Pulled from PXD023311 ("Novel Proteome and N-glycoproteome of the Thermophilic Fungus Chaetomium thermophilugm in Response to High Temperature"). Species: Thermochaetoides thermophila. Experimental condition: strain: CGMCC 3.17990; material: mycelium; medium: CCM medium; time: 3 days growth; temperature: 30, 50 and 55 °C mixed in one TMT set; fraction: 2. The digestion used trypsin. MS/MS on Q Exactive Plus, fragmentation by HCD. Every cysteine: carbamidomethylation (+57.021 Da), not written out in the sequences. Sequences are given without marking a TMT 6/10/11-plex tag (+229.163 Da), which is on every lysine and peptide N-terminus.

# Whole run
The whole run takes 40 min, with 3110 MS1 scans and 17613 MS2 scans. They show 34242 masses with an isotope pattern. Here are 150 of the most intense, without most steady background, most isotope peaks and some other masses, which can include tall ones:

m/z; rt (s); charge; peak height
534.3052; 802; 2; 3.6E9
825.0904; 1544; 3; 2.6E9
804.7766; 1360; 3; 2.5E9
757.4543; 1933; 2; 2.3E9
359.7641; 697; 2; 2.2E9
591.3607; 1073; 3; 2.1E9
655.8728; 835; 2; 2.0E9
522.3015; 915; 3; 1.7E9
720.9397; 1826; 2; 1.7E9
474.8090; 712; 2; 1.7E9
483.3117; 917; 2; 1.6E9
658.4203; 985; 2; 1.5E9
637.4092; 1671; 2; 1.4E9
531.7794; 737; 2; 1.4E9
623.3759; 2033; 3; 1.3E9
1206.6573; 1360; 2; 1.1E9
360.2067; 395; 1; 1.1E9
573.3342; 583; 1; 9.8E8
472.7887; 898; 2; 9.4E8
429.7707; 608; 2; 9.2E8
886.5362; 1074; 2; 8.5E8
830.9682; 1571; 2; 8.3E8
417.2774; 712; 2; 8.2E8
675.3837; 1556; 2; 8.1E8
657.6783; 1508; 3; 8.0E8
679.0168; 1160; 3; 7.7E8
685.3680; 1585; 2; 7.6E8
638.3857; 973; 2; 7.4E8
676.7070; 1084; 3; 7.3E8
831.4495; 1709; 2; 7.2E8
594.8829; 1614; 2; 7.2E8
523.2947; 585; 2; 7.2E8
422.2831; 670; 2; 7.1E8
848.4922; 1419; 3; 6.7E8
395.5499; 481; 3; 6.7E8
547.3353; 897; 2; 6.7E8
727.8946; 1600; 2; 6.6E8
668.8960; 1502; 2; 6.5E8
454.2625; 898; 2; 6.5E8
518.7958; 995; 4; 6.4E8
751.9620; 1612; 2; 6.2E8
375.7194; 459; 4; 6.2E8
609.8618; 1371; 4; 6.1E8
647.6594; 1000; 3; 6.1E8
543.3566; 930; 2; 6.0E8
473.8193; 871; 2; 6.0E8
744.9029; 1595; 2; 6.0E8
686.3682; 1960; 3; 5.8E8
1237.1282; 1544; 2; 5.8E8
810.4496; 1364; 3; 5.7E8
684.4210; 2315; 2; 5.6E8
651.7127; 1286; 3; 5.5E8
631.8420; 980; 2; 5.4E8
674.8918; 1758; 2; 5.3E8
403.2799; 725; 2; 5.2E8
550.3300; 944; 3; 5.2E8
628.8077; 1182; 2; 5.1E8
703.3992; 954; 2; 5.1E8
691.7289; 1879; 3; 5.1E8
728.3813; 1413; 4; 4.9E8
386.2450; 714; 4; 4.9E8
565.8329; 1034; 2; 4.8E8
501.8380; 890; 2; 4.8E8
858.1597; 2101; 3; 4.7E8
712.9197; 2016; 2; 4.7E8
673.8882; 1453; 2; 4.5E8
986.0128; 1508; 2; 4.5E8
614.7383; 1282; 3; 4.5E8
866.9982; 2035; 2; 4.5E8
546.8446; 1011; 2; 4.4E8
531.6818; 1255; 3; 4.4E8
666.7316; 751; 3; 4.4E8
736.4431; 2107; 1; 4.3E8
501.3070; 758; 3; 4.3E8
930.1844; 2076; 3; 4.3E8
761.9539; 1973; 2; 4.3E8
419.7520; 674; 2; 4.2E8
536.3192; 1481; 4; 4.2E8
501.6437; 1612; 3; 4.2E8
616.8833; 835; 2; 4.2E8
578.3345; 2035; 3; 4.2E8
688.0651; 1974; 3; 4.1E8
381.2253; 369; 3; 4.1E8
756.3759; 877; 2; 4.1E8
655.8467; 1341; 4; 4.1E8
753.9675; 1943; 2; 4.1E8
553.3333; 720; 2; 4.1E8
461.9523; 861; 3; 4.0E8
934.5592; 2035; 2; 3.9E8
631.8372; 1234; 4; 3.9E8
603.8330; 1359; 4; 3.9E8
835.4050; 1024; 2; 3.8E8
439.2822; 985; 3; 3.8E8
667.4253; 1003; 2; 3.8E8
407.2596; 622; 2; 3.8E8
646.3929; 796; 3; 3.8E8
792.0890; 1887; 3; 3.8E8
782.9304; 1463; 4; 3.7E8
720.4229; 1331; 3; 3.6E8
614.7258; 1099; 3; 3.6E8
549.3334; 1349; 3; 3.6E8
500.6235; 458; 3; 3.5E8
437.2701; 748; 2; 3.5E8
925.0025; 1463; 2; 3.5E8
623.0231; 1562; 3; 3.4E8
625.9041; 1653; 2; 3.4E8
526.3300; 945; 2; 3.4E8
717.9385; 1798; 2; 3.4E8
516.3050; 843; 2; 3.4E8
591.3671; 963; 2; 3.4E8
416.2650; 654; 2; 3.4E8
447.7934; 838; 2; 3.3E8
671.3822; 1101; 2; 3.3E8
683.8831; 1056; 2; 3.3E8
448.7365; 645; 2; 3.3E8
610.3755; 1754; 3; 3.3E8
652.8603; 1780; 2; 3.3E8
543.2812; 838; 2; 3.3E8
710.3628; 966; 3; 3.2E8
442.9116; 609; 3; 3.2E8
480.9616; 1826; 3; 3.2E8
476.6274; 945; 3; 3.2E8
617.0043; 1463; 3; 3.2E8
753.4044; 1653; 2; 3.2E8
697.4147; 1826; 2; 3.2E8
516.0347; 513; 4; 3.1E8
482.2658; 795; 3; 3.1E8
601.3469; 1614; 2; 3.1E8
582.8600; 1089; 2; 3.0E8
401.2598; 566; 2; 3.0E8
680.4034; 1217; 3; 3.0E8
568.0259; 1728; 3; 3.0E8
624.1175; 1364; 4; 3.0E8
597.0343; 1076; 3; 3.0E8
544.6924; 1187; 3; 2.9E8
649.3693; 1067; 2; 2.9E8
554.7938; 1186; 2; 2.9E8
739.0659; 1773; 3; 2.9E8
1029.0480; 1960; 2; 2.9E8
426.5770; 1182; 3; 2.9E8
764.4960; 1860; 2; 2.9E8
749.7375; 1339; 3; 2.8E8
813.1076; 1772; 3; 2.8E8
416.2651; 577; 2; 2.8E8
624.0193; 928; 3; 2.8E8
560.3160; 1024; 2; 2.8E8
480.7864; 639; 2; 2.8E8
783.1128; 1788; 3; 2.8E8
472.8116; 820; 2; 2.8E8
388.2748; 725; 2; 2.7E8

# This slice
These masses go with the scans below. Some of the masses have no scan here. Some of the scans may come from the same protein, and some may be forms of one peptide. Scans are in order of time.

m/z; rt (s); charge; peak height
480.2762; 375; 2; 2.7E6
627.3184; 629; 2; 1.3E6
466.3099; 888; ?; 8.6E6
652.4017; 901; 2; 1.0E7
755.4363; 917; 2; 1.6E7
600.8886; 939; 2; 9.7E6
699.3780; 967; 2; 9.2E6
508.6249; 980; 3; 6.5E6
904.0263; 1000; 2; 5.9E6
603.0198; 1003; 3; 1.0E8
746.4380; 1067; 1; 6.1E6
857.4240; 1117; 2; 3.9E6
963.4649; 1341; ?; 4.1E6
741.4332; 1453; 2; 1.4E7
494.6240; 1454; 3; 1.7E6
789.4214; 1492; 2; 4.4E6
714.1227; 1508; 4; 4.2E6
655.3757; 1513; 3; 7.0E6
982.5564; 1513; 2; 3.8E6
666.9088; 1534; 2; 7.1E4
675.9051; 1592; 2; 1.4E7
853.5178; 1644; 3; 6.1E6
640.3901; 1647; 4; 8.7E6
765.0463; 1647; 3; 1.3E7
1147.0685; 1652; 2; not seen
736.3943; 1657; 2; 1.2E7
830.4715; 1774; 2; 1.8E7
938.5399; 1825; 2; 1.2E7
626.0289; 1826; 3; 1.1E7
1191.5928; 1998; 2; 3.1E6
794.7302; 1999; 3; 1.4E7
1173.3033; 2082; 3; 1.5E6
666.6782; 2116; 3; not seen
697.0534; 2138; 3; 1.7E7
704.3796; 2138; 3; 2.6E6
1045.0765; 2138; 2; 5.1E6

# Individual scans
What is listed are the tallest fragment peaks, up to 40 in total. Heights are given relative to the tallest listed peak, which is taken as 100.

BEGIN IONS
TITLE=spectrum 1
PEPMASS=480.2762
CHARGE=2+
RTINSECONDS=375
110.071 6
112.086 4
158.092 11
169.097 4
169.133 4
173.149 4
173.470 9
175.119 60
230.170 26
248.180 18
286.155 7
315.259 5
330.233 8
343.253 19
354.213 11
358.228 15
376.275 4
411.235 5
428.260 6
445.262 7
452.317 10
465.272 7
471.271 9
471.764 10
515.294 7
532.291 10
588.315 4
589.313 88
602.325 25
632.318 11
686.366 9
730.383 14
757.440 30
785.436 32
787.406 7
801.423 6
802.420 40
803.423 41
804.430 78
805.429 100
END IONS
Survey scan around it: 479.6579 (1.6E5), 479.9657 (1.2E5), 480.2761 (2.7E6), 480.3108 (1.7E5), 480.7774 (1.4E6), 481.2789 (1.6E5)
Likeliest peptide: QSSGPVR (confident)
Source protein: Putative lipid-binding protein (CTHT_0056130, G0SC68, Chaetomium thermophilum)
Matched peaks:
175.119  y1
428.260  y4
515.294  y5
602.325  y6
358.228  b1
445.262  b2
532.291  b3
589.313  b4
686.366  b5
785.436  b6
158.092  y1-17
354.213  y3-17
411.235  y4-17
330.233  a1
757.440  a6
471.271  prec-18^2
471.764  prec-17^2
112.086  immonium R-17
230.170  tag ion

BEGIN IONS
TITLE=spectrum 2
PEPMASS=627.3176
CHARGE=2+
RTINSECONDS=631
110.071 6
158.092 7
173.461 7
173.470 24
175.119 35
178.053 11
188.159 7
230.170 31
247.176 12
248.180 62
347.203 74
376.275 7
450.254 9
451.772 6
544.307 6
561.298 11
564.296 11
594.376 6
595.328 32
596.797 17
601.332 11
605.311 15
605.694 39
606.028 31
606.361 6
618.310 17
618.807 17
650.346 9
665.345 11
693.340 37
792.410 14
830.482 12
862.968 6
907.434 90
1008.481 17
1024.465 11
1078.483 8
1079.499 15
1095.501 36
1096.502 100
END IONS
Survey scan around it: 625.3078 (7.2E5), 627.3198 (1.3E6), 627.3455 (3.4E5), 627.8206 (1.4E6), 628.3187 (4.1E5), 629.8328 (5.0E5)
Likeliest peptide: GYNEVDTAR (confident)
Source protein: NADP-dependent oxidoreductase domain-containing protein (CTHT_0042070, G0SAF3, Chaetomium thermophilum)
Matched peaks:
175.119  y1
347.203  y3
561.298  y5
450.254  b2
564.296  b3
693.340  b4
792.410  b5
907.434  b6
1008.481  b7
158.092  y1-17
665.345  a4
618.310  prec-18^2
618.807  prec-17^2
230.170  tag ion

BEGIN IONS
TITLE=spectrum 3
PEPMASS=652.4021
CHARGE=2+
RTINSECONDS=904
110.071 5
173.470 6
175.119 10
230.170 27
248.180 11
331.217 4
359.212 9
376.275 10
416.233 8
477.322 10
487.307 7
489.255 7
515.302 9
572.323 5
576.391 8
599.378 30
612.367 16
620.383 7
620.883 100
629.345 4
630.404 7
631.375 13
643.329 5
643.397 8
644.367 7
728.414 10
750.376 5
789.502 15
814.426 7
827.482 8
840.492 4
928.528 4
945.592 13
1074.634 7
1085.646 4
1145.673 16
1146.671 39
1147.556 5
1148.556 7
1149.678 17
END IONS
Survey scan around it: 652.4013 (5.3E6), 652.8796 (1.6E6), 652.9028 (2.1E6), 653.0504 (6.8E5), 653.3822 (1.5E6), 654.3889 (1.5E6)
Likeliest peptide: EGVGGVVTK (confident)
Source protein: Methyltransferase domain-containing protein (CTHT_0068510, G0SH32, Chaetomium thermophilum)
Matched peaks:
376.275  y1
477.322  y2
576.391  y3
789.502  y6
945.592  y8
359.212  b1
416.233  b2
515.302  b3
572.323  b4
629.345  b5
728.414  b6
827.482  b7
928.528  b8
331.217  a1
487.307  a3
643.397  prec-18^2
230.170  tag ion

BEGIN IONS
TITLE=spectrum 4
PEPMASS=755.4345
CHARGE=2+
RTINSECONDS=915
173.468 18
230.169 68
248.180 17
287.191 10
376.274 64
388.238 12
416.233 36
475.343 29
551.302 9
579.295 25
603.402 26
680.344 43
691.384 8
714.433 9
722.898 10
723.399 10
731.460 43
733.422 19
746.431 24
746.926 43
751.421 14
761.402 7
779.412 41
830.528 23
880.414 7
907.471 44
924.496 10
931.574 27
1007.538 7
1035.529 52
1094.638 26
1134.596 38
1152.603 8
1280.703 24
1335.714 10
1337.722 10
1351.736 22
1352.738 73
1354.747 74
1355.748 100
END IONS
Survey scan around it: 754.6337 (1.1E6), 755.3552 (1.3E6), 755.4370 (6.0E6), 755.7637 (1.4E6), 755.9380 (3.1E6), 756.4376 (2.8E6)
Likeliest peptide: GEYTVQQVK (confident)
Source protein: Imidazole glycerol phosphate synthase hisHF (CTHT_0040360, G0S9Y8, Chaetomium thermophilum)
Matched peaks:
376.274  y1
475.343  y2
603.402  y3
731.460  y4
830.528  y5
931.574  y6
1094.638  y7
287.191  b1
416.233  b2
579.295  b3
680.344  b4
779.412  b5
907.471  b6
1035.529  b7
1134.596  b8
714.433  y4-17
761.402  b5-18
388.238  a2
551.302  a3
751.421  a5
1007.538  a7
746.431  prec-18^2
746.926  prec-17^2
230.169  tag ion

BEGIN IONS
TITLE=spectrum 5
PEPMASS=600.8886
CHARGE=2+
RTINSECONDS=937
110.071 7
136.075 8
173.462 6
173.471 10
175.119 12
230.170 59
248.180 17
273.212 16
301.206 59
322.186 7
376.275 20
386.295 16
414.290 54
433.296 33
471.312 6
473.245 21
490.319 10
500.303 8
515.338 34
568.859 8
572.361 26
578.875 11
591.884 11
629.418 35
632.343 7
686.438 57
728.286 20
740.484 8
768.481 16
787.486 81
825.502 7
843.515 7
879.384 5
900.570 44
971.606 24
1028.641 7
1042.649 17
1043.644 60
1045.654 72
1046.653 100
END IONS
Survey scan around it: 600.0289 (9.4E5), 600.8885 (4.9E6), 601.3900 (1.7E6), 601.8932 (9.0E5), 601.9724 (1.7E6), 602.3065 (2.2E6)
Likeliest peptide: AITGPVGK (confident)
Source protein: 60S ribosomal protein l23-like protein (CTHT_0074440, G0SI44, Chaetomium thermophilum)
Matched peaks:
376.275  y1
433.296  y2
629.418  y4
686.438  y5
787.486  y6
900.570  y7
301.206  b1
414.290  b2
515.338  b3
572.361  b4
768.481  b6
825.502  b7
273.212  a1
386.295  a2
740.484  a6
591.884  prec-18^2
230.170  tag ion

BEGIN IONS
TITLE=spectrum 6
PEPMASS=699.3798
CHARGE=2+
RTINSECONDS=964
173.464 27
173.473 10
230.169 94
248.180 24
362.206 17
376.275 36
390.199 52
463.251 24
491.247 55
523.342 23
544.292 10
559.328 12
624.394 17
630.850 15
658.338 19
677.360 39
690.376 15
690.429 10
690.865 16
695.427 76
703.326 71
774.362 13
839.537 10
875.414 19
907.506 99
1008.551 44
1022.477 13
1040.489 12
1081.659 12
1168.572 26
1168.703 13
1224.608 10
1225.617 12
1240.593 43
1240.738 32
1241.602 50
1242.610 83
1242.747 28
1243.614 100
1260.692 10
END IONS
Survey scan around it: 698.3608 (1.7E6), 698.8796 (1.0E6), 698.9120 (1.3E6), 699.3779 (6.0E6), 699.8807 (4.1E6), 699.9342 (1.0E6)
Likeliest peptide: CTPDATFK (confident)
Source protein: Putative lipid-binding protein (CTHT_0056130, G0SC68, Chaetomium thermophilum)
Matched peaks:
376.275  y1
523.342  y2
624.394  y3
695.427  y4
907.506  y6
1008.551  y7
390.199  b1
491.247  b2
703.326  b4
774.362  b5
875.414  b6
1022.477  b7
362.206  a1
463.251  a2
690.376  prec-18^2
690.865  prec-17^2
230.169  tag ion

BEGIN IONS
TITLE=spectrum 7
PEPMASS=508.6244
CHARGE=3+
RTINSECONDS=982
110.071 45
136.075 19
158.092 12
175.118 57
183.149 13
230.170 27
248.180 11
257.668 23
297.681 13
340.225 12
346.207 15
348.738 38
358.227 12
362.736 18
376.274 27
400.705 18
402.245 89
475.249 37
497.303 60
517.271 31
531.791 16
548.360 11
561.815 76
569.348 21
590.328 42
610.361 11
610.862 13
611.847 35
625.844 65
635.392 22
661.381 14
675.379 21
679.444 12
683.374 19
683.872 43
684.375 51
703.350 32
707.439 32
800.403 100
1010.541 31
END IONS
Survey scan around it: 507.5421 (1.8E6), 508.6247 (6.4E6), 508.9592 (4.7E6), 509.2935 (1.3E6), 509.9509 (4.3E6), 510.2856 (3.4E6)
Likeliest peptide: QRPIPWDGAVR (confident)
Source protein: Acylphosphatase-like domain-containing protein (CTHT_0009720, G0S0E4, Chaetomium thermophilum)
Matched peaks:
175.118  y1
402.245  y4
517.271  y5
703.350  y6
800.403  y7
400.705  y7^2
1010.541  y9
358.227  b1
257.668  b2^2
362.736  b4^2
561.815  b7^2
590.328  b8^2
625.844  b9^2
675.379  b10^2
158.092  y1-17
497.303  b2-17
297.681  b3-17^2
707.439  b4-17
230.170  tag ion

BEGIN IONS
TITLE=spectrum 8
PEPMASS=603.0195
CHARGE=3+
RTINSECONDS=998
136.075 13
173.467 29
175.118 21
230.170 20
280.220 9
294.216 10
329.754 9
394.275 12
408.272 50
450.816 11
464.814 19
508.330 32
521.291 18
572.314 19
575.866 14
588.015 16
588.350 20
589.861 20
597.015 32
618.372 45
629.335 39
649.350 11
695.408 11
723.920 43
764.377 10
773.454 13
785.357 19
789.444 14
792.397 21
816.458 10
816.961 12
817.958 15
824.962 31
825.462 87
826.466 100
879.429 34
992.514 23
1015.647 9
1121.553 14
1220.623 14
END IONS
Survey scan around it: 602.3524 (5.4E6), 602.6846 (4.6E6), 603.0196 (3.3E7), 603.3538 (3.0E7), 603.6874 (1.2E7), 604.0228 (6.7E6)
Likeliest peptide: KVELSYGPGGVSR (confident)
Source protein: Putative RNA annealing protein (CTHT_0005620, G0RY68, Chaetomium thermophilum)
Matched peaks:
175.118  y1
572.314  y6
629.335  y7
792.397  y8
879.429  y9
992.514  y10
1121.553  y11
1220.623  y12
294.216  b1^2
408.272  b3^2
464.814  b4^2
1015.647  b5
508.330  b5^2
589.861  b6^2
618.372  b7^2
695.408  b9^2
723.920  b10^2
773.454  b11^2
597.015  prec-18^3
136.075  immonium Y
230.170  tag ion

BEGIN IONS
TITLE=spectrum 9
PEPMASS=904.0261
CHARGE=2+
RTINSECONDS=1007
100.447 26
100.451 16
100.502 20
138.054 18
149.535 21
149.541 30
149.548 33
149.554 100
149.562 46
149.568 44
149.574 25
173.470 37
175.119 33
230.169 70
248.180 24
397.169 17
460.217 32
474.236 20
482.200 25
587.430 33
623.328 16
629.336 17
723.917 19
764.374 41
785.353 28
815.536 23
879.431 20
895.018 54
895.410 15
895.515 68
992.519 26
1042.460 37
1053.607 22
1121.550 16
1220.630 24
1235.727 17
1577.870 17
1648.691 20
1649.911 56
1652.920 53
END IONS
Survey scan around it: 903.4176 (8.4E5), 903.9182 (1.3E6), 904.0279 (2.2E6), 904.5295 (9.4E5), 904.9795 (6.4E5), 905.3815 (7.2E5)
The same neutral mass as scan 8, in a different charge state and at about the same time. Shared peaks include scan 8's b10^2, y1, y7, y9, y10, y11 and y12.
Likeliest peptide: KVELSYGPGGVSR (confident)
Source protein: Putative RNA annealing protein (CTHT_0005620, G0RY68, Chaetomium thermophilum)
Matched peaks:
175.119  y1
629.336  y7
879.431  y9
992.519  y10
1121.550  y11
1220.630  y12
587.430  b1
815.536  b3
1235.727  b7
723.917  b10^2
895.018  prec-18^2
895.515  prec-17^2
230.169  tag ion

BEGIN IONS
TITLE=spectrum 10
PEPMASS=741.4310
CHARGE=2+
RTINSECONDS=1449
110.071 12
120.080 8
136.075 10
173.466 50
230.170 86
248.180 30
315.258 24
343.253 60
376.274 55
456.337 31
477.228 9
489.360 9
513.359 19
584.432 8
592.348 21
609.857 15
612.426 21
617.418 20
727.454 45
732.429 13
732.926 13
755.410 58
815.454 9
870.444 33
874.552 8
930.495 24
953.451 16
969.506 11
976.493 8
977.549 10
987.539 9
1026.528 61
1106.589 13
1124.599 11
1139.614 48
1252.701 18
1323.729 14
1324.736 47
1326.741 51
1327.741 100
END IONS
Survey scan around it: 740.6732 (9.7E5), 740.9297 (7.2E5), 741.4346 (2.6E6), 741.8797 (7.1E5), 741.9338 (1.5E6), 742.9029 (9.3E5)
Likeliest peptide: LLGVDYSEK (confident)
Source protein: Protein-lysine N-methyltransferase EFM4 (EFM4, G0S6J0, Chaetomium thermophilum)
Matched peaks:
376.274  y1
592.348  y3
755.410  y4
870.444  y5
969.506  y6
1026.528  y7
1139.614  y8
343.253  b1
456.337  b2
513.359  b3
612.426  b4
727.454  b5
977.549  b7
1106.589  b8
315.258  a1
584.432  a4
732.429  prec-18^2
136.075  immonium Y
230.170  tag ion
732.926  prec-18^2 iso1

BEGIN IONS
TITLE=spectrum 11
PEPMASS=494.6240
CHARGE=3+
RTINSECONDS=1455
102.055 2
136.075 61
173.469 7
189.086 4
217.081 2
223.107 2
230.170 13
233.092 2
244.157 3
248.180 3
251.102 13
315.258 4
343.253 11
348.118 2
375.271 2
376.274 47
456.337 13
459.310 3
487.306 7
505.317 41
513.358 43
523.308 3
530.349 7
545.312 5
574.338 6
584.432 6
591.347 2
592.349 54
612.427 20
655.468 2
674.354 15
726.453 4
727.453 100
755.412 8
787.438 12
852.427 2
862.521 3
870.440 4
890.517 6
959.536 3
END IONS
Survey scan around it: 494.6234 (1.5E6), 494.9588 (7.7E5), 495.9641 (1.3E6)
Same neutral mass as scan 10, in a different charge state and at about the same time. Shared peaks include that scan's b2, b3, b4, b5, y1, y3, y4 and y5.
Likeliest peptide: LLGVDYSEK (confident)
Source protein: Protein-lysine N-methyltransferase EFM4 (EFM4, G0S6J0, Chaetomium thermophilum)
Matched peaks:
376.274  y1
505.317  y2
592.349  y3
755.412  y4
870.440  y5
343.253  b1
456.337  b2
513.358  b3
612.427  b4
727.453  b5
890.517  b6
487.306  y2-18
244.157  y2-18^2
574.338  y3-18
852.427  y5-18
959.536  b7-18
315.258  a1
584.432  a4
862.521  a6
189.086  internal SE-28
217.081  internal SE
223.107  internal YS-28
233.092  internal YS-18
251.102  internal YS
102.055  immonium E
136.075  immonium Y
230.170  tag ion

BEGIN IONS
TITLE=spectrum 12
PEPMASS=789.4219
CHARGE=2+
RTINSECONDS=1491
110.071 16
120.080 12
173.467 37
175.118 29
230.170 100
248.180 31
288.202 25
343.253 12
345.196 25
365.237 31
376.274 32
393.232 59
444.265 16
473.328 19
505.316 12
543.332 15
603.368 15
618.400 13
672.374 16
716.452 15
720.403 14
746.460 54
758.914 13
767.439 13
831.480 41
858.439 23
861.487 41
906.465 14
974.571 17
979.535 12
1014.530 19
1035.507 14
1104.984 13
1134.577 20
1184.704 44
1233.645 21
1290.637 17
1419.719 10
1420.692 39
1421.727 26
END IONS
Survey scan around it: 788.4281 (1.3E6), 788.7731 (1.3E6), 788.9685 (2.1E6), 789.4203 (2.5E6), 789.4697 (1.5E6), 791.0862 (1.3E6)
Likeliest peptide: DVVEGEVGFEIR (confident)
Source protein: Acylphosphatase-like domain-containing protein (CTHT_0009720, G0S0E4, Chaetomium thermophilum)
Matched peaks:
175.118  y1
288.202  y2
720.403  y6
906.465  y8
1035.507  y9
1134.577  y10
1233.645  y11
345.196  b1
444.265  b2
543.332  b3
672.374  b4
858.439  b6
1014.530  b8
1290.637  b10
120.080  immonium F
230.170  tag ion

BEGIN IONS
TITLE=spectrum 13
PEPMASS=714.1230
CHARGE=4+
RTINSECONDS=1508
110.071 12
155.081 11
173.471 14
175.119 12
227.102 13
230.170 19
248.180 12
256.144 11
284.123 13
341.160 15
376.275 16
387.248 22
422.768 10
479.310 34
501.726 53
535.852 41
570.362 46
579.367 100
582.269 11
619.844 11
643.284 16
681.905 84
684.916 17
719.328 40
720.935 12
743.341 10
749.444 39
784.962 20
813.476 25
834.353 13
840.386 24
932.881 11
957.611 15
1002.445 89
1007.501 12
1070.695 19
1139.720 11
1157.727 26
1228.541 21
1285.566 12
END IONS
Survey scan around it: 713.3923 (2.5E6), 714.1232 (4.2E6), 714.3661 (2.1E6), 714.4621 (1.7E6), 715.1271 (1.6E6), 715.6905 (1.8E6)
Likeliest peptide: KADALLSPWGAGPEPADHEFMR (confident)
Source protein: GTPase-activating protein gyp2-like protein (CTHT_0007900, G0RZW8, Chaetomium thermophilum)
Matched peaks:
175.119  y1
582.269  y4
719.328  y5
834.353  y6
1002.445  y8
501.726  y8^2
1228.541  y10
1285.566  y11
643.284  y11^2
387.248  b3^2
422.768  b4^2
957.611  b5
479.310  b5^2
1070.695  b6
535.852  b6^2
1157.727  b7
579.367  b7^2
720.935  b9^2
749.444  b10^2
784.962  b11^2
813.476  b12^2
1139.720  b7-18
570.362  b7-18^2
155.081  internal GP
227.102  internal PE
284.123  internal GPE
341.160  internal PWG
110.071  immonium H
230.170  tag ion

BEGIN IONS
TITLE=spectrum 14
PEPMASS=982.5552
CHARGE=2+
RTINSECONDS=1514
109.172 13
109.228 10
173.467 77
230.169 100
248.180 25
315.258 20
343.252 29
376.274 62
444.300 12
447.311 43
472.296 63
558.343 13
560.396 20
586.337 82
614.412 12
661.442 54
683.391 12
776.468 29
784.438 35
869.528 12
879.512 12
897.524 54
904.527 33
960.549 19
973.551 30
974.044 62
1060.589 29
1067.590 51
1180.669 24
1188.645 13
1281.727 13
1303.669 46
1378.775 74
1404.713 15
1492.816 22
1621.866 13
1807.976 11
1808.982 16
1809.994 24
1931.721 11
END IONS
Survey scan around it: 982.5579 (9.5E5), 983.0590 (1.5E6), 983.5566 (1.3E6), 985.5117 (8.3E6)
Likeliest peptide: LENPTLYQDTLAK (confident)
Source protein: GTPase-activating protein gyp2-like protein (CTHT_0007900, G0RZW8, Chaetomium thermophilum)
Matched peaks:
376.274  y1
447.311  y2
560.396  y3
661.442  y4
776.468  y5
904.527  y6
1067.590  y7
1180.669  y8
1281.727  y9
1378.775  y10
1492.816  y11
1621.866  y12
343.252  b1
472.296  b2
586.337  b3
683.391  b4
784.438  b5
897.524  b6
1060.589  b7
1188.645  b8
1303.669  b9
1404.713  b10
879.512  b6-18
315.258  a1
444.300  a2
558.343  a3
869.528  a6
973.551  prec-18^2
974.044  prec-17^2
230.169  tag ion

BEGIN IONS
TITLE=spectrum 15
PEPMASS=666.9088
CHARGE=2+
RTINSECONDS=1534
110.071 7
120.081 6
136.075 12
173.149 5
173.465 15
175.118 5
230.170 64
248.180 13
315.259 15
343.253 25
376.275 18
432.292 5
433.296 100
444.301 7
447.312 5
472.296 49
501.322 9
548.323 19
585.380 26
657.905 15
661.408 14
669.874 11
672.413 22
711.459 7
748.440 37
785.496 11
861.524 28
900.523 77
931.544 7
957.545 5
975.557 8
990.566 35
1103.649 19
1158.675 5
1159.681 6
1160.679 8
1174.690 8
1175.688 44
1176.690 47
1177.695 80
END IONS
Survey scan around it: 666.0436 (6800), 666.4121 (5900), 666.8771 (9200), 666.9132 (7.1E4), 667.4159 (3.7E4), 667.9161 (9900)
Likeliest peptide: LELSLDGK (confident)
Source protein: Putative lipid-binding protein (CTHT_0056130, G0SC68, Chaetomium thermophilum)
Matched peaks:
376.275  y1
433.296  y2
548.323  y3
661.408  y4
748.440  y5
861.524  y6
990.566  y7
343.253  b1
472.296  b2
585.380  b3
672.413  b4
785.496  b5
900.523  b6
957.545  b7
315.259  a1
444.301  a2
657.905  prec-18^2
230.170  tag ion

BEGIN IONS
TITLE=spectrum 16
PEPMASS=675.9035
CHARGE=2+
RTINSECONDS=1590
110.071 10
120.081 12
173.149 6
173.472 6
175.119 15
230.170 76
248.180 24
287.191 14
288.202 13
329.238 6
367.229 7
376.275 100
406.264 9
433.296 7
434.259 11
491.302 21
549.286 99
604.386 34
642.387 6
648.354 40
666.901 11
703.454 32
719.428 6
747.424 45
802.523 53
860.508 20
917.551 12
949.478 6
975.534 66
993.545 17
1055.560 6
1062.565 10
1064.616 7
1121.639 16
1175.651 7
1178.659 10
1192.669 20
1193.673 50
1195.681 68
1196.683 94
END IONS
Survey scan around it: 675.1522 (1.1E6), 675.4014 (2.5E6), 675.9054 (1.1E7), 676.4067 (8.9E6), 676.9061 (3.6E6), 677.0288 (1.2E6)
Likeliest peptide: GFDVVLDK (confident)
Source protein: Protein-lysine N-methyltransferase EFM4 (EFM4, G0S6J0, Chaetomium thermophilum)
Matched peaks:
376.275  y1
491.302  y2
604.386  y3
703.454  y4
802.523  y5
917.551  y6
1064.616  y7
287.191  b1
434.259  b2
549.286  b3
648.354  b4
747.424  b5
860.508  b6
975.534  b7
406.264  a2
719.428  a5
666.901  prec-18^2
120.081  immonium F
230.170  tag ion

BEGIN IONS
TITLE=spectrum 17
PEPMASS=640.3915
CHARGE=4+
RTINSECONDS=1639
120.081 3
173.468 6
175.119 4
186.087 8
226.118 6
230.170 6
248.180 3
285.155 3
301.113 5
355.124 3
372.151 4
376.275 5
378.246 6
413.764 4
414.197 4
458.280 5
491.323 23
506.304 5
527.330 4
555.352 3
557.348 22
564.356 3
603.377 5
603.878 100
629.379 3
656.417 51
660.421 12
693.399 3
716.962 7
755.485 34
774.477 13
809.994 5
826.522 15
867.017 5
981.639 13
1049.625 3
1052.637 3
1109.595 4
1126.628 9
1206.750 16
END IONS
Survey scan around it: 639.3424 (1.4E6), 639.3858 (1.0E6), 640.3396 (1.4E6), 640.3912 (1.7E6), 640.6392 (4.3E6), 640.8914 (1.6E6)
Likeliest peptide: VEVVVANADLIPQPKPLAAR (confident)
Source protein: Putative RNA annealing protein (CTHT_0005620, G0RY68, Chaetomium thermophilum)
Matched peaks:
175.119  y1
527.330  y5
981.639  y7
491.323  y7^2
555.352  y8^2
1206.750  y9
603.878  y9^2
660.421  y10^2
716.962  y11^2
774.477  y12^2
809.994  y13^2
867.017  y14^2
458.280  b2
557.348  b3
656.417  b4
755.485  b5
826.522  b6
1126.628  b9
1109.595  b9-17
186.087  internal AN
226.118  internal PQ
285.155  internal VAN
301.113  internal NAD
372.151  internal ANAD
414.197  internal NADL
230.170  tag ion

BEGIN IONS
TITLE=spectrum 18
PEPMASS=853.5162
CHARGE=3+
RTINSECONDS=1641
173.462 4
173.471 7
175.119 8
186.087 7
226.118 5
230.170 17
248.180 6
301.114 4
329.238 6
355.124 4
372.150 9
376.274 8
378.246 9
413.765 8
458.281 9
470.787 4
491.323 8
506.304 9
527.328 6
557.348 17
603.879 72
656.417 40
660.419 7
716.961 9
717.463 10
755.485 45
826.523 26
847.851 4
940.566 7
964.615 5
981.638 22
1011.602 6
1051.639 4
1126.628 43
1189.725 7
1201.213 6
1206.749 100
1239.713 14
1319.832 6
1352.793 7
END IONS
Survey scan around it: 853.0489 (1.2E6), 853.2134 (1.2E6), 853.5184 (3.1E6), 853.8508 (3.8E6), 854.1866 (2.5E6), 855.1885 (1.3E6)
The same neutral mass as scan 17, in a different charge state and at about the same time. Recurring here: scan 17's y1, y5, y7, y7^2, y9, y9^2, y10^2 and y11^2.
Likeliest peptide: VEVVVANADLIPQPKPLAAR (confident)
Source protein: Putative RNA annealing protein (CTHT_0005620, G0RY68, Chaetomium thermophilum)
Matched peaks:
175.119  y1
527.328  y5
981.638  y7
491.323  y7^2
1206.749  y9
603.879  y9^2
1319.832  y10
660.419  y10^2
716.961  y11^2
329.238  b1
458.281  b2
557.348  b3
656.417  b4
755.485  b5
826.523  b6
940.566  b7
1011.602  b8
1126.628  b9
1239.713  b10
1352.793  b11
964.615  y7-17
1189.725  y9-17
186.087  internal AN
226.118  internal PQ
301.114  internal NAD
372.150  internal ANAD
230.170  tag ion
717.463  y11^2 iso1

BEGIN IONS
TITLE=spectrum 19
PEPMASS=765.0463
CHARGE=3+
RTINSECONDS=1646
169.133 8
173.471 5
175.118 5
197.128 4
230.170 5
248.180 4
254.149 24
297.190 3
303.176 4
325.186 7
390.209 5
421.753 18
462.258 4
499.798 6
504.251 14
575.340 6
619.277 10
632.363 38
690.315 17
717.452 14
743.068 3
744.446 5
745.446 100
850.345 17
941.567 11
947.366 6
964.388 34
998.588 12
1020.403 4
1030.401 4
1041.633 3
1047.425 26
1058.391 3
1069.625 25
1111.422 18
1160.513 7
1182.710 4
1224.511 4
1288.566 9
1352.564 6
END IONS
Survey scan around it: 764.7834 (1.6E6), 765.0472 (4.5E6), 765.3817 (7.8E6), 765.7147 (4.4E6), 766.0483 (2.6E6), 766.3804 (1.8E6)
Likeliest peptide: MTLGLPVGAIM[+15.9949]NCADNSGAR (confident)
Source protein: 60S ribosomal protein l23-like protein (CTHT_0074440, G0SI44, Chaetomium thermophilum)
Matched peaks:
175.118  y1
303.176  y3
390.209  y4
504.251  y5
619.277  y6
690.315  y7
850.345  y8
964.388  y9
1111.422  y10
1224.511  y11
1352.564  y13
462.258  b2
575.340  b3
632.363  b4
745.446  b5
941.567  b7
998.588  b8
1069.625  b9
1182.710  b10
947.366  y9-17
1047.425  y10-64
1160.513  y11-64
1288.566  y13-64
717.452  a5
1041.633  a9
169.133  internal PV-28
197.128  internal PV
254.149  internal PVG
325.186  internal PVGA
230.170  tag ion

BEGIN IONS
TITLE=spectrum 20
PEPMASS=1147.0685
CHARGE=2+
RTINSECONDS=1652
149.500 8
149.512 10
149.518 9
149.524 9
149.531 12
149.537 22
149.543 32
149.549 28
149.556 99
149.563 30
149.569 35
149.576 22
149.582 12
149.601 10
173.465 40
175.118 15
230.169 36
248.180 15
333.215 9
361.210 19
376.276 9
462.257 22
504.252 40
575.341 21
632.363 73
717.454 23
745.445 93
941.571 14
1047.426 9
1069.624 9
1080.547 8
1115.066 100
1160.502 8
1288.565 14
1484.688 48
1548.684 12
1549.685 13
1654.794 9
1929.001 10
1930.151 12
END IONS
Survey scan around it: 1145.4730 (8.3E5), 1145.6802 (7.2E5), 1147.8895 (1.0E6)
Same neutral mass as scan 19, at another charge and at about the same time. The peaks in common include scan 19's b2, b3, b4, b5, b7, b9, y1 and y5.
Likeliest peptide: MTLGLPVGAIM[+15.9949]NCADNSGAR (probable)
Source protein: 60S ribosomal protein l23-like protein (CTHT_0074440, G0SI44, Chaetomium thermophilum)
Matched peaks:
175.118  y1
504.252  y5
1548.684  y15
361.210  b1
462.257  b2
575.341  b3
632.363  b4
745.445  b5
941.571  b7
1069.624  b9
1047.426  y10-64
1160.502  y11-64
1288.565  y13-64
1484.688  y15-64
1654.794  y17-64
333.215  a1
717.454  a5
1115.066  prec-64^2
230.169  tag ion
1549.685  y15 iso1

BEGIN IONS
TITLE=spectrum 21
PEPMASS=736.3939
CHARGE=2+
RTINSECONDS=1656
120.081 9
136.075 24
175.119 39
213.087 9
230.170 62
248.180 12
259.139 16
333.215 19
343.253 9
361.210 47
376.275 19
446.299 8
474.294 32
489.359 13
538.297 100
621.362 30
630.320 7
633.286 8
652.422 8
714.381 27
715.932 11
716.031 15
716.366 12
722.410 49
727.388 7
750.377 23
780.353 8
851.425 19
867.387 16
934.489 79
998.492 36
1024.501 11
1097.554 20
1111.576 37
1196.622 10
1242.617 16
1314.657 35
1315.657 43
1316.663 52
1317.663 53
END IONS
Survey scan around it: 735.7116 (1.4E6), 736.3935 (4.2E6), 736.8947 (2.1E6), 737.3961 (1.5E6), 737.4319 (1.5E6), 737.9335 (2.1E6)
Likeliest peptide: MLFTPDYVTR (confident)
Source protein: Putative lipid-binding protein (CTHT_0056130, G0SC68, Chaetomium thermophilum)
Matched peaks:
175.119  y1
538.297  y4
750.377  y6
851.425  y7
998.492  y8
1111.576  y9
361.210  b1
474.294  b2
621.362  b3
722.410  b4
934.489  b6
1097.554  b7
1196.622  b8
259.139  y2-17
333.215  a1
446.299  a2
727.388  prec-18^2
213.087  internal PD
120.081  immonium F
136.075  immonium Y
230.170  tag ion

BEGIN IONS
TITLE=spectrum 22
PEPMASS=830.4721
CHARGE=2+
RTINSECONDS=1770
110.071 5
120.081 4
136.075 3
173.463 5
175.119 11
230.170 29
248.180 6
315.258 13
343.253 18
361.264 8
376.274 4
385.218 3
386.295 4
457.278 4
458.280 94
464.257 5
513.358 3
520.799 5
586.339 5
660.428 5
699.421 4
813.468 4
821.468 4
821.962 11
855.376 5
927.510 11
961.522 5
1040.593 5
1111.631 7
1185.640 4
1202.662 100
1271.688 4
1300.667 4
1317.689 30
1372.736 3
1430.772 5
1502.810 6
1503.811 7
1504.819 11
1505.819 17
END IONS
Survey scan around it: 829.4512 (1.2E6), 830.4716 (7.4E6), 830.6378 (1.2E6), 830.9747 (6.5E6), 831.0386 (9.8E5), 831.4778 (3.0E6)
Likeliest peptide: LN[+0.9840]GAINNLAFNIR (confident)
Source protein: Protein-lysine N-methyltransferase EFM4 (EFM4, G0S6J0, Chaetomium thermophilum)
Matched peaks:
175.119  y1
961.522  y8
1202.662  y11
1317.689  y12
343.253  b1
458.280  b2
586.339  b4
699.421  b5
813.468  b6
927.510  b7
1040.593  b8
1111.631  b9
1372.736  b11
385.218  y3-17
1185.640  y11-17
1300.667  y12-17
315.258  a1
821.468  prec-18^2
821.962  prec-17^2
120.081  immonium F
230.170  tag ion

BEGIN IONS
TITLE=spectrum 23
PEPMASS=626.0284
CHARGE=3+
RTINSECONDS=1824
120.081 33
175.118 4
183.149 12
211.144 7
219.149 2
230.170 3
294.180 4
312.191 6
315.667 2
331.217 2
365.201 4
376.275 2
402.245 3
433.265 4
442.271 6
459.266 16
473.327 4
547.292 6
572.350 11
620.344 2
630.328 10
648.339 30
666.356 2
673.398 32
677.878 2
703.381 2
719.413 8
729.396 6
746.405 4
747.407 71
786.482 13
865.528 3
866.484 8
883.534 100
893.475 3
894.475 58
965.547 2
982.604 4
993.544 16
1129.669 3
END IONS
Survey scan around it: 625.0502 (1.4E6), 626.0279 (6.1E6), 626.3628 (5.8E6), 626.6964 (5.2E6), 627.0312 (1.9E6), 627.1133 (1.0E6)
Likeliest peptide: TSETVFVPLTIGGGIR (confident)
Source protein: Imidazole glycerol phosphate synthase hisHF (CTHT_0040360, G0S9Y8, Chaetomium thermophilum)
Matched peaks:
175.118  y1
402.245  y4
459.266  y5
572.350  y6
673.398  y7
786.482  y8
883.534  y9
442.271  y9^2
982.604  y10
1129.669  y11
331.217  b1
547.292  b3
648.339  b4
747.407  b5
894.475  b6
993.544  b7
865.528  y9-18
433.265  y9-18^2
630.328  b4-18
729.396  b5-18
620.344  a4
719.413  a5
866.484  a6
965.547  a7
183.149  internal PL-28
211.144  internal PL
294.180  internal PLT-18
312.191  internal PLT
120.081  immonium F
230.170  tag ion

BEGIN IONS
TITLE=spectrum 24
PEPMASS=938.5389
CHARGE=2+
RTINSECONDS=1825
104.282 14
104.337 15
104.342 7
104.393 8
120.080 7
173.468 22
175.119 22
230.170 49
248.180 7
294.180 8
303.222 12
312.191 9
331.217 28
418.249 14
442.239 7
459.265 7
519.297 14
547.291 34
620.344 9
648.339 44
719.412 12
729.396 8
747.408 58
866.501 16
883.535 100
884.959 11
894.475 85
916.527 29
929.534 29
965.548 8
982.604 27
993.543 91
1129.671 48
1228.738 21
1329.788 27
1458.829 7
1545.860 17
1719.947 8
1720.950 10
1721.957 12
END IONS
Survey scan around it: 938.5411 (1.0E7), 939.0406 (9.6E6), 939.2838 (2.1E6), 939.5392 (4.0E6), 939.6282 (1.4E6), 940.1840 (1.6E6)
The same neutral mass as scan 23, in a different charge state and at about the same time. The peaks in common include scan 23's b5, b6, b7, y1, y5, y9, y10 and y11.
Likeliest peptide: TSETVFVPLTIGGGIR (confident)
Source protein: Imidazole glycerol phosphate synthase hisHF (CTHT_0040360, G0S9Y8, Chaetomium thermophilum)
Matched peaks:
175.119  y1
459.265  y5
883.535  y9
982.604  y10
1129.671  y11
1228.738  y12
1329.788  y13
1458.829  y14
1545.860  y15
331.217  b1
418.249  b2
547.291  b3
648.339  b4
747.408  b5
894.475  b6
993.543  b7
442.239  y5-17
866.501  y9-17
729.396  b5-18
303.222  a1
519.297  a3
620.344  a4
719.412  a5
965.548  a7
929.534  prec-18^2
294.180  internal PLT-18
312.191  internal PLT
120.080  immonium F
230.170  tag ion

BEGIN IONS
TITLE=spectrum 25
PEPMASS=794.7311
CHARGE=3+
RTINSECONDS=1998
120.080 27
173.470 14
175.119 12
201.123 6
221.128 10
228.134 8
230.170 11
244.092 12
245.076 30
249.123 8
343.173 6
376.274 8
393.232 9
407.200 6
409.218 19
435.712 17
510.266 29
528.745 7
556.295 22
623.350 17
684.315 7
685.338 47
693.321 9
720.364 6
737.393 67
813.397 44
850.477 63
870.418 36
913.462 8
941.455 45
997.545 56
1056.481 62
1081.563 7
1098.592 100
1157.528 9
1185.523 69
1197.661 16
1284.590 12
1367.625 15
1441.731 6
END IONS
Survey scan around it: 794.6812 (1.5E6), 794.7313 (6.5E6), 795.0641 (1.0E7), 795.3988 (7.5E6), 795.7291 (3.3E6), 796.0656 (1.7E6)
Likeliest peptide: YYEQGADEVTFLNITSFR (confident)
Source protein: Imidazole glycerol phosphate synthase hisHF (CTHT_0040360, G0S9Y8, Chaetomium thermophilum)
Matched peaks:
175.119  y1
409.218  y3
510.266  y4
623.350  y5
737.393  y6
850.477  y7
997.545  y8
1098.592  y9
1197.661  y10
1441.731  y12
393.232  b1
556.295  b2
685.338  b3
813.397  b4
870.418  b5
941.455  b6
1056.481  b7
1185.523  b8
1284.590  b9
720.364  y6-17
1081.563  y9-17
1367.625  b10-18
913.462  a6
1157.528  a8
201.123  internal VT
221.128  internal TF-28
228.134  internal LN
244.092  internal GAD
245.076  internal DE
249.123  internal TF
120.080  immonium F
230.170  tag ion

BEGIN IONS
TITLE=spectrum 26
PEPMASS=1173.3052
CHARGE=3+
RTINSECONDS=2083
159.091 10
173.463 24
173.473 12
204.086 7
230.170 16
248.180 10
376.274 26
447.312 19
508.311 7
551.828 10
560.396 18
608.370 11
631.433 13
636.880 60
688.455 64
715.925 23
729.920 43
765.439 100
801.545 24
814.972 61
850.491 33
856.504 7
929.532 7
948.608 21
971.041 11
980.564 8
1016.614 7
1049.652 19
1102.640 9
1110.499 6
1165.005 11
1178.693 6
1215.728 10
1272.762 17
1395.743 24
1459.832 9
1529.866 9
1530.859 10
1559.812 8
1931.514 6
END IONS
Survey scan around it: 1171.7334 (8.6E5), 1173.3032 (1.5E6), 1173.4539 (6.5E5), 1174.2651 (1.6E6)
Likeliest peptide: KGELESLGWAVATGTYGCETFIGALAK selected as M+1 (confident)
Source protein: Imidazole glycerol phosphate synthase hisHF (CTHT_0040360, G0S9Y8, Chaetomium thermophilum)
Matched peaks:
376.274  y1
447.312  y2
560.396  y3
631.433  y4
688.455  y5
801.545  y6
948.608  y7
1049.652  y8
1178.693  y9
1395.743  y11
508.311  b5^2
1102.640  b6
551.828  b6^2
1215.728  b7
608.370  b7^2
1272.762  b8
636.880  b8^2
729.920  b9^2
1529.866  b10
765.439  b10^2
814.972  b11^2
850.491  b12^2
929.532  b14^2
971.041  b15-18^2
159.091  immonium W
230.170  tag ion
1530.859  b10 iso1

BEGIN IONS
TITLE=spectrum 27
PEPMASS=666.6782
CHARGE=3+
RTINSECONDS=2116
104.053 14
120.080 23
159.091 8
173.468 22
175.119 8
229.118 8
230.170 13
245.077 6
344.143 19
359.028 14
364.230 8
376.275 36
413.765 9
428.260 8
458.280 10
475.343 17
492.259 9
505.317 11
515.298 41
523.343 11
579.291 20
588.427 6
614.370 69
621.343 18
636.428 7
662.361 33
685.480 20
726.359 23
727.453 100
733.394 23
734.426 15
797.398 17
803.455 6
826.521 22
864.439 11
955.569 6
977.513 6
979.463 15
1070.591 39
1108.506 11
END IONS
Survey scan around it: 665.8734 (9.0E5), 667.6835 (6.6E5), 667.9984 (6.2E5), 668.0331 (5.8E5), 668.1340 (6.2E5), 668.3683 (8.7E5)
Likeliest peptide: GLDVIVEDMAFSGLM[+15.9949]R (confident)
Source protein: Putative lipid-binding protein (CTHT_0056130, G0SC68, Chaetomium thermophilum)
Matched peaks:
175.119  y1
492.259  y4
579.291  y5
726.359  y6
797.398  y7
515.298  b3
614.370  b4
727.453  b5
826.521  b6
955.569  b7
1070.591  b8
428.260  y4-64
662.361  y6-64
733.394  y7-64
864.439  y8-64
979.463  y9-64
1108.506  y10-64
229.118  internal LD
245.077  internal ED
344.143  internal VED
104.053  immonium M
120.080  immonium F
230.170  tag ion

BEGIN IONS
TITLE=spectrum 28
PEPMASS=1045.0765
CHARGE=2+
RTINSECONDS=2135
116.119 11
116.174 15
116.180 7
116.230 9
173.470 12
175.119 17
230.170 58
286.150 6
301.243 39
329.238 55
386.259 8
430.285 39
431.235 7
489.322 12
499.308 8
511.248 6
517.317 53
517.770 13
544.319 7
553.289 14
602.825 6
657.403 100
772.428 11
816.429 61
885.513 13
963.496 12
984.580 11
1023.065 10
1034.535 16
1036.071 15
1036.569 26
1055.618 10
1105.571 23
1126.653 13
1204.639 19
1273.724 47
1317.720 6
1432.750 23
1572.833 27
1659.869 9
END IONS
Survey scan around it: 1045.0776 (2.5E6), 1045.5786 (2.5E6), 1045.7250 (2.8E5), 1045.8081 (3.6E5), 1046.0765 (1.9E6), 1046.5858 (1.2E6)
Likeliest peptide: VTSPSDFAAVLDLLQQR (confident)
Source protein: NADP-dependent oxidoreductase domain-containing protein (CTHT_0042070, G0SAF3, Chaetomium thermophilum)
Matched peaks:
175.119  y1
431.235  y3
544.319  y4
657.403  y5
772.428  y6
885.513  y7
984.580  y8
1055.618  y9
1126.653  y10
1273.724  y11
1572.833  y14
1659.869  y15
329.238  b1
430.285  b2
517.317  b3
816.429  b6
963.496  b7
1034.535  b8
1105.571  b9
1204.639  b10
1317.720  b11
1432.750  b12
286.150  y2-17
499.308  b3-18
301.243  a1
489.322  a3
1036.071  prec-18^2
1036.569  prec-17^2
230.170  tag ion

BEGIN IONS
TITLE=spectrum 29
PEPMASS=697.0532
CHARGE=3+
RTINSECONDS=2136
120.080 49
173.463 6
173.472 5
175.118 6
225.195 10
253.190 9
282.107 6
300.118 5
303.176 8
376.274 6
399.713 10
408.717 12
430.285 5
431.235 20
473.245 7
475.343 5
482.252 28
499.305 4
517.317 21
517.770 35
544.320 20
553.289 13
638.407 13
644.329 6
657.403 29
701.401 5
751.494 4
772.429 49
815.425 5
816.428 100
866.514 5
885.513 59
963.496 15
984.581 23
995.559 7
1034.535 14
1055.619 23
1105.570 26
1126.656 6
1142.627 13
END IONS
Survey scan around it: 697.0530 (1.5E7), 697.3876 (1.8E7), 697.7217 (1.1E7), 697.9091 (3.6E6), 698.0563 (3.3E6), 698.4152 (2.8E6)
The same neutral mass as scan 28, at another charge and at about the same time. Recurring here: scan 28's y3, y4, y5, y6, y7, y8, y9 and y10.
Likeliest peptide: VTSPSDFAAVLDLLQQR (confident)
Source protein: NADP-dependent oxidoreductase domain-containing protein (CTHT_0042070, G0SAF3, Chaetomium thermophilum)
Matched peaks:
175.118  y1
303.176  y2
431.235  y3
544.320  y4
657.403  y5
772.429  y6
885.513  y7
984.581  y8
1055.619  y9
1126.656  y10
430.285  b2
517.317  b3
701.401  b5
816.428  b6
963.496  b7
1034.535  b8
1105.570  b9
499.305  b3-18
282.107  internal PSD-18
300.118  internal PSD
120.080  immonium F

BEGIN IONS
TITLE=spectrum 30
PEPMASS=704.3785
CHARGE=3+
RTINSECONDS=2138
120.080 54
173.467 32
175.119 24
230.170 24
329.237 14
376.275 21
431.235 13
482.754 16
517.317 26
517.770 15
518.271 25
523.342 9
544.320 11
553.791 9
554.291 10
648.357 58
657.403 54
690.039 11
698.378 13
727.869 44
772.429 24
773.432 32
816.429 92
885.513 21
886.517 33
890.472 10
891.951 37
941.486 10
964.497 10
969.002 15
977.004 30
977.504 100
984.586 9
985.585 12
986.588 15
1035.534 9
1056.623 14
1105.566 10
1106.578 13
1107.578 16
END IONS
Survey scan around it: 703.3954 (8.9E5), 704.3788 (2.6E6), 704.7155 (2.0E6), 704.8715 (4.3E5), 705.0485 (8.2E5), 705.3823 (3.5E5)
Likeliest peptide: none found

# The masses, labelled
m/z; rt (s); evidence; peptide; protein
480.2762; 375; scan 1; QSSGPVR; Putative lipid-binding protein (G0SC68)
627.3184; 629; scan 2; GYNEVDTAR; NADP-dependent oxidoreductase domain-containing protein (G0SAF3)
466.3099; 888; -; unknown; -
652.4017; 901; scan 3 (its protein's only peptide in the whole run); EGVGGVVTK; Methyltransferase domain-containing protein (G0SH32) (rests on one peptide)
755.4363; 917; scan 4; GEYTVQQVK; Imidazole glycerol phosphate synthase hisHF (G0S9Y8)
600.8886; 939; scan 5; AITGPVGK; 60S ribosomal protein l23-like protein (G0SI44)
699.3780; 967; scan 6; CTPDATFK; Putative lipid-binding protein (G0SC68)
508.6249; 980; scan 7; QRPIPWDGAVR; Acylphosphatase-like domain-containing protein (G0S0E4)
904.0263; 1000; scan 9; KVELSYGPGGVSR; Putative RNA annealing protein (G0RY68)
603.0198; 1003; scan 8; KVELSYGPGGVSR; Putative RNA annealing protein (G0RY68)
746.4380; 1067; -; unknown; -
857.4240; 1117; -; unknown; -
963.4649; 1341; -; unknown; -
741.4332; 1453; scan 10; LLGVDYSEK; EFM4
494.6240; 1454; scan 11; LLGVDYSEK; EFM4
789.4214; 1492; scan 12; DVVEGEVGFEIR; Acylphosphatase-like domain-containing protein (G0S0E4)
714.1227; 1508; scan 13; KADALLSPWGAGPEPADHEFMR; GTPase-activating protein gyp2-like protein (G0RZW8)
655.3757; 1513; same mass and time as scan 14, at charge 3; LENPTLYQDTLAK; GTPase-activating protein gyp2-like protein (G0RZW8)
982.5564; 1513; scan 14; LENPTLYQDTLAK; GTPase-activating protein gyp2-like protein (G0RZW8)
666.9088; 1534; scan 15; LELSLDGK; Putative lipid-binding protein (G0SC68)
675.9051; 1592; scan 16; GFDVVLDK; EFM4
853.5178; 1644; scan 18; VEVVVANADLIPQPKPLAAR; Putative RNA annealing protein (G0RY68)
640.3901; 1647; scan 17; VEVVVANADLIPQPKPLAAR; Putative RNA annealing protein (G0RY68)
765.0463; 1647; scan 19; MTLGLPVGAIM[+15.9949]NCADNSGAR; 60S ribosomal protein l23-like protein (G0SI44)
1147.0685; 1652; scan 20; MTLGLPVGAIM[+15.9949]NCADNSGAR; 60S ribosomal protein l23-like protein (G0SI44)
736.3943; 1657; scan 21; MLFTPDYVTR; Putative lipid-binding protein (G0SC68)
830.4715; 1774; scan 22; LN[+0.9840]GAINNLAFNIR; EFM4
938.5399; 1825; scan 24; TSETVFVPLTIGGGIR; Imidazole glycerol phosphate synthase hisHF (G0S9Y8)
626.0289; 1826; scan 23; TSETVFVPLTIGGGIR; Imidazole glycerol phosphate synthase hisHF (G0S9Y8)
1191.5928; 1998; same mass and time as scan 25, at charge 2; YYEQGADEVTFLNITSFR; Imidazole glycerol phosphate synthase hisHF (G0S9Y8)
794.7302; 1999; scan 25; YYEQGADEVTFLNITSFR; Imidazole glycerol phosphate synthase hisHF (G0S9Y8)
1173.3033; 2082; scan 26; KGELESLGWAVATGTYGCETFIGALAK selected as M+1; Imidazole glycerol phosphate synthase hisHF (G0S9Y8)
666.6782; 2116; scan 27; GLDVIVEDMAFSGLM[+15.9949]R; Putative lipid-binding protein (G0SC68)
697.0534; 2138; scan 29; VTSPSDFAAVLDLLQQR; NADP-dependent oxidoreductase domain-containing protein (G0SAF3)
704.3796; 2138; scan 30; unknown; -
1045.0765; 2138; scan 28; VTSPSDFAAVLDLLQQR; NADP-dependent oxidoreductase domain-containing protein (G0SAF3)

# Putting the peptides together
- Scans 1, 6, 15, 21 and 27: 5 peptides of Putative lipid-binding protein (CTHT_0056130, G0SC68, Chaetomium thermophilum). These scans cover residues 338-353, 542-549, 1208-1217, 1367-1373 and 1382-1389 of its 1993 residues.
- Scans 2, 28 and 29: 2 peptides of NADP-dependent oxidoreductase domain-containing protein (CTHT_0042070, G0SAF3, Chaetomium thermophilum). These scans cover residues 25-50 of its 346 residues.
- Scans 4, 23, 24, 25 and 26: 4 peptides of Imidazole glycerol phosphate synthase hisHF (CTHT_0040360, G0S9Y8, Chaetomium thermophilum). These scans cover residues 154-180, 284-301, 317-332 and 527-535 of its 552 residues.
- Scans 5, 19 and 20: 2 peptides of 60S ribosomal protein l23-like protein (CTHT_0074440, G0SI44, Chaetomium thermophilum). These scans cover residues 15-34 and 115-122 of its 139 residues.
- Scans 7 and 12: 2 peptides of Acylphosphatase-like domain-containing protein (CTHT_0009720, G0S0E4, Chaetomium thermophilum). These scans cover residues 18-28 and 539-550 of its 554 residues.
- Scans 8, 9, 17 and 18: 2 peptides of Putative RNA annealing protein (CTHT_0005620, G0RY68, Chaetomium thermophilum). These scans cover residues 127-139 and 171-190 of its 277 residues.
- Scans 10, 11, 16 and 22: 3 peptides of Protein-lysine N-methyltransferase EFM4 (EFM4, G0S6J0, Chaetomium thermophilum). These scans cover residues 683-695, 1069-1077 and 1133-1140 of its 1237 residues.
- Scans 13 and 14: 2 peptides of GTPase-activating protein gyp2-like protein (CTHT_0007900, G0RZW8, Chaetomium thermophilum). These scans cover residues 303-315 and 690-711 of its 1159 residues.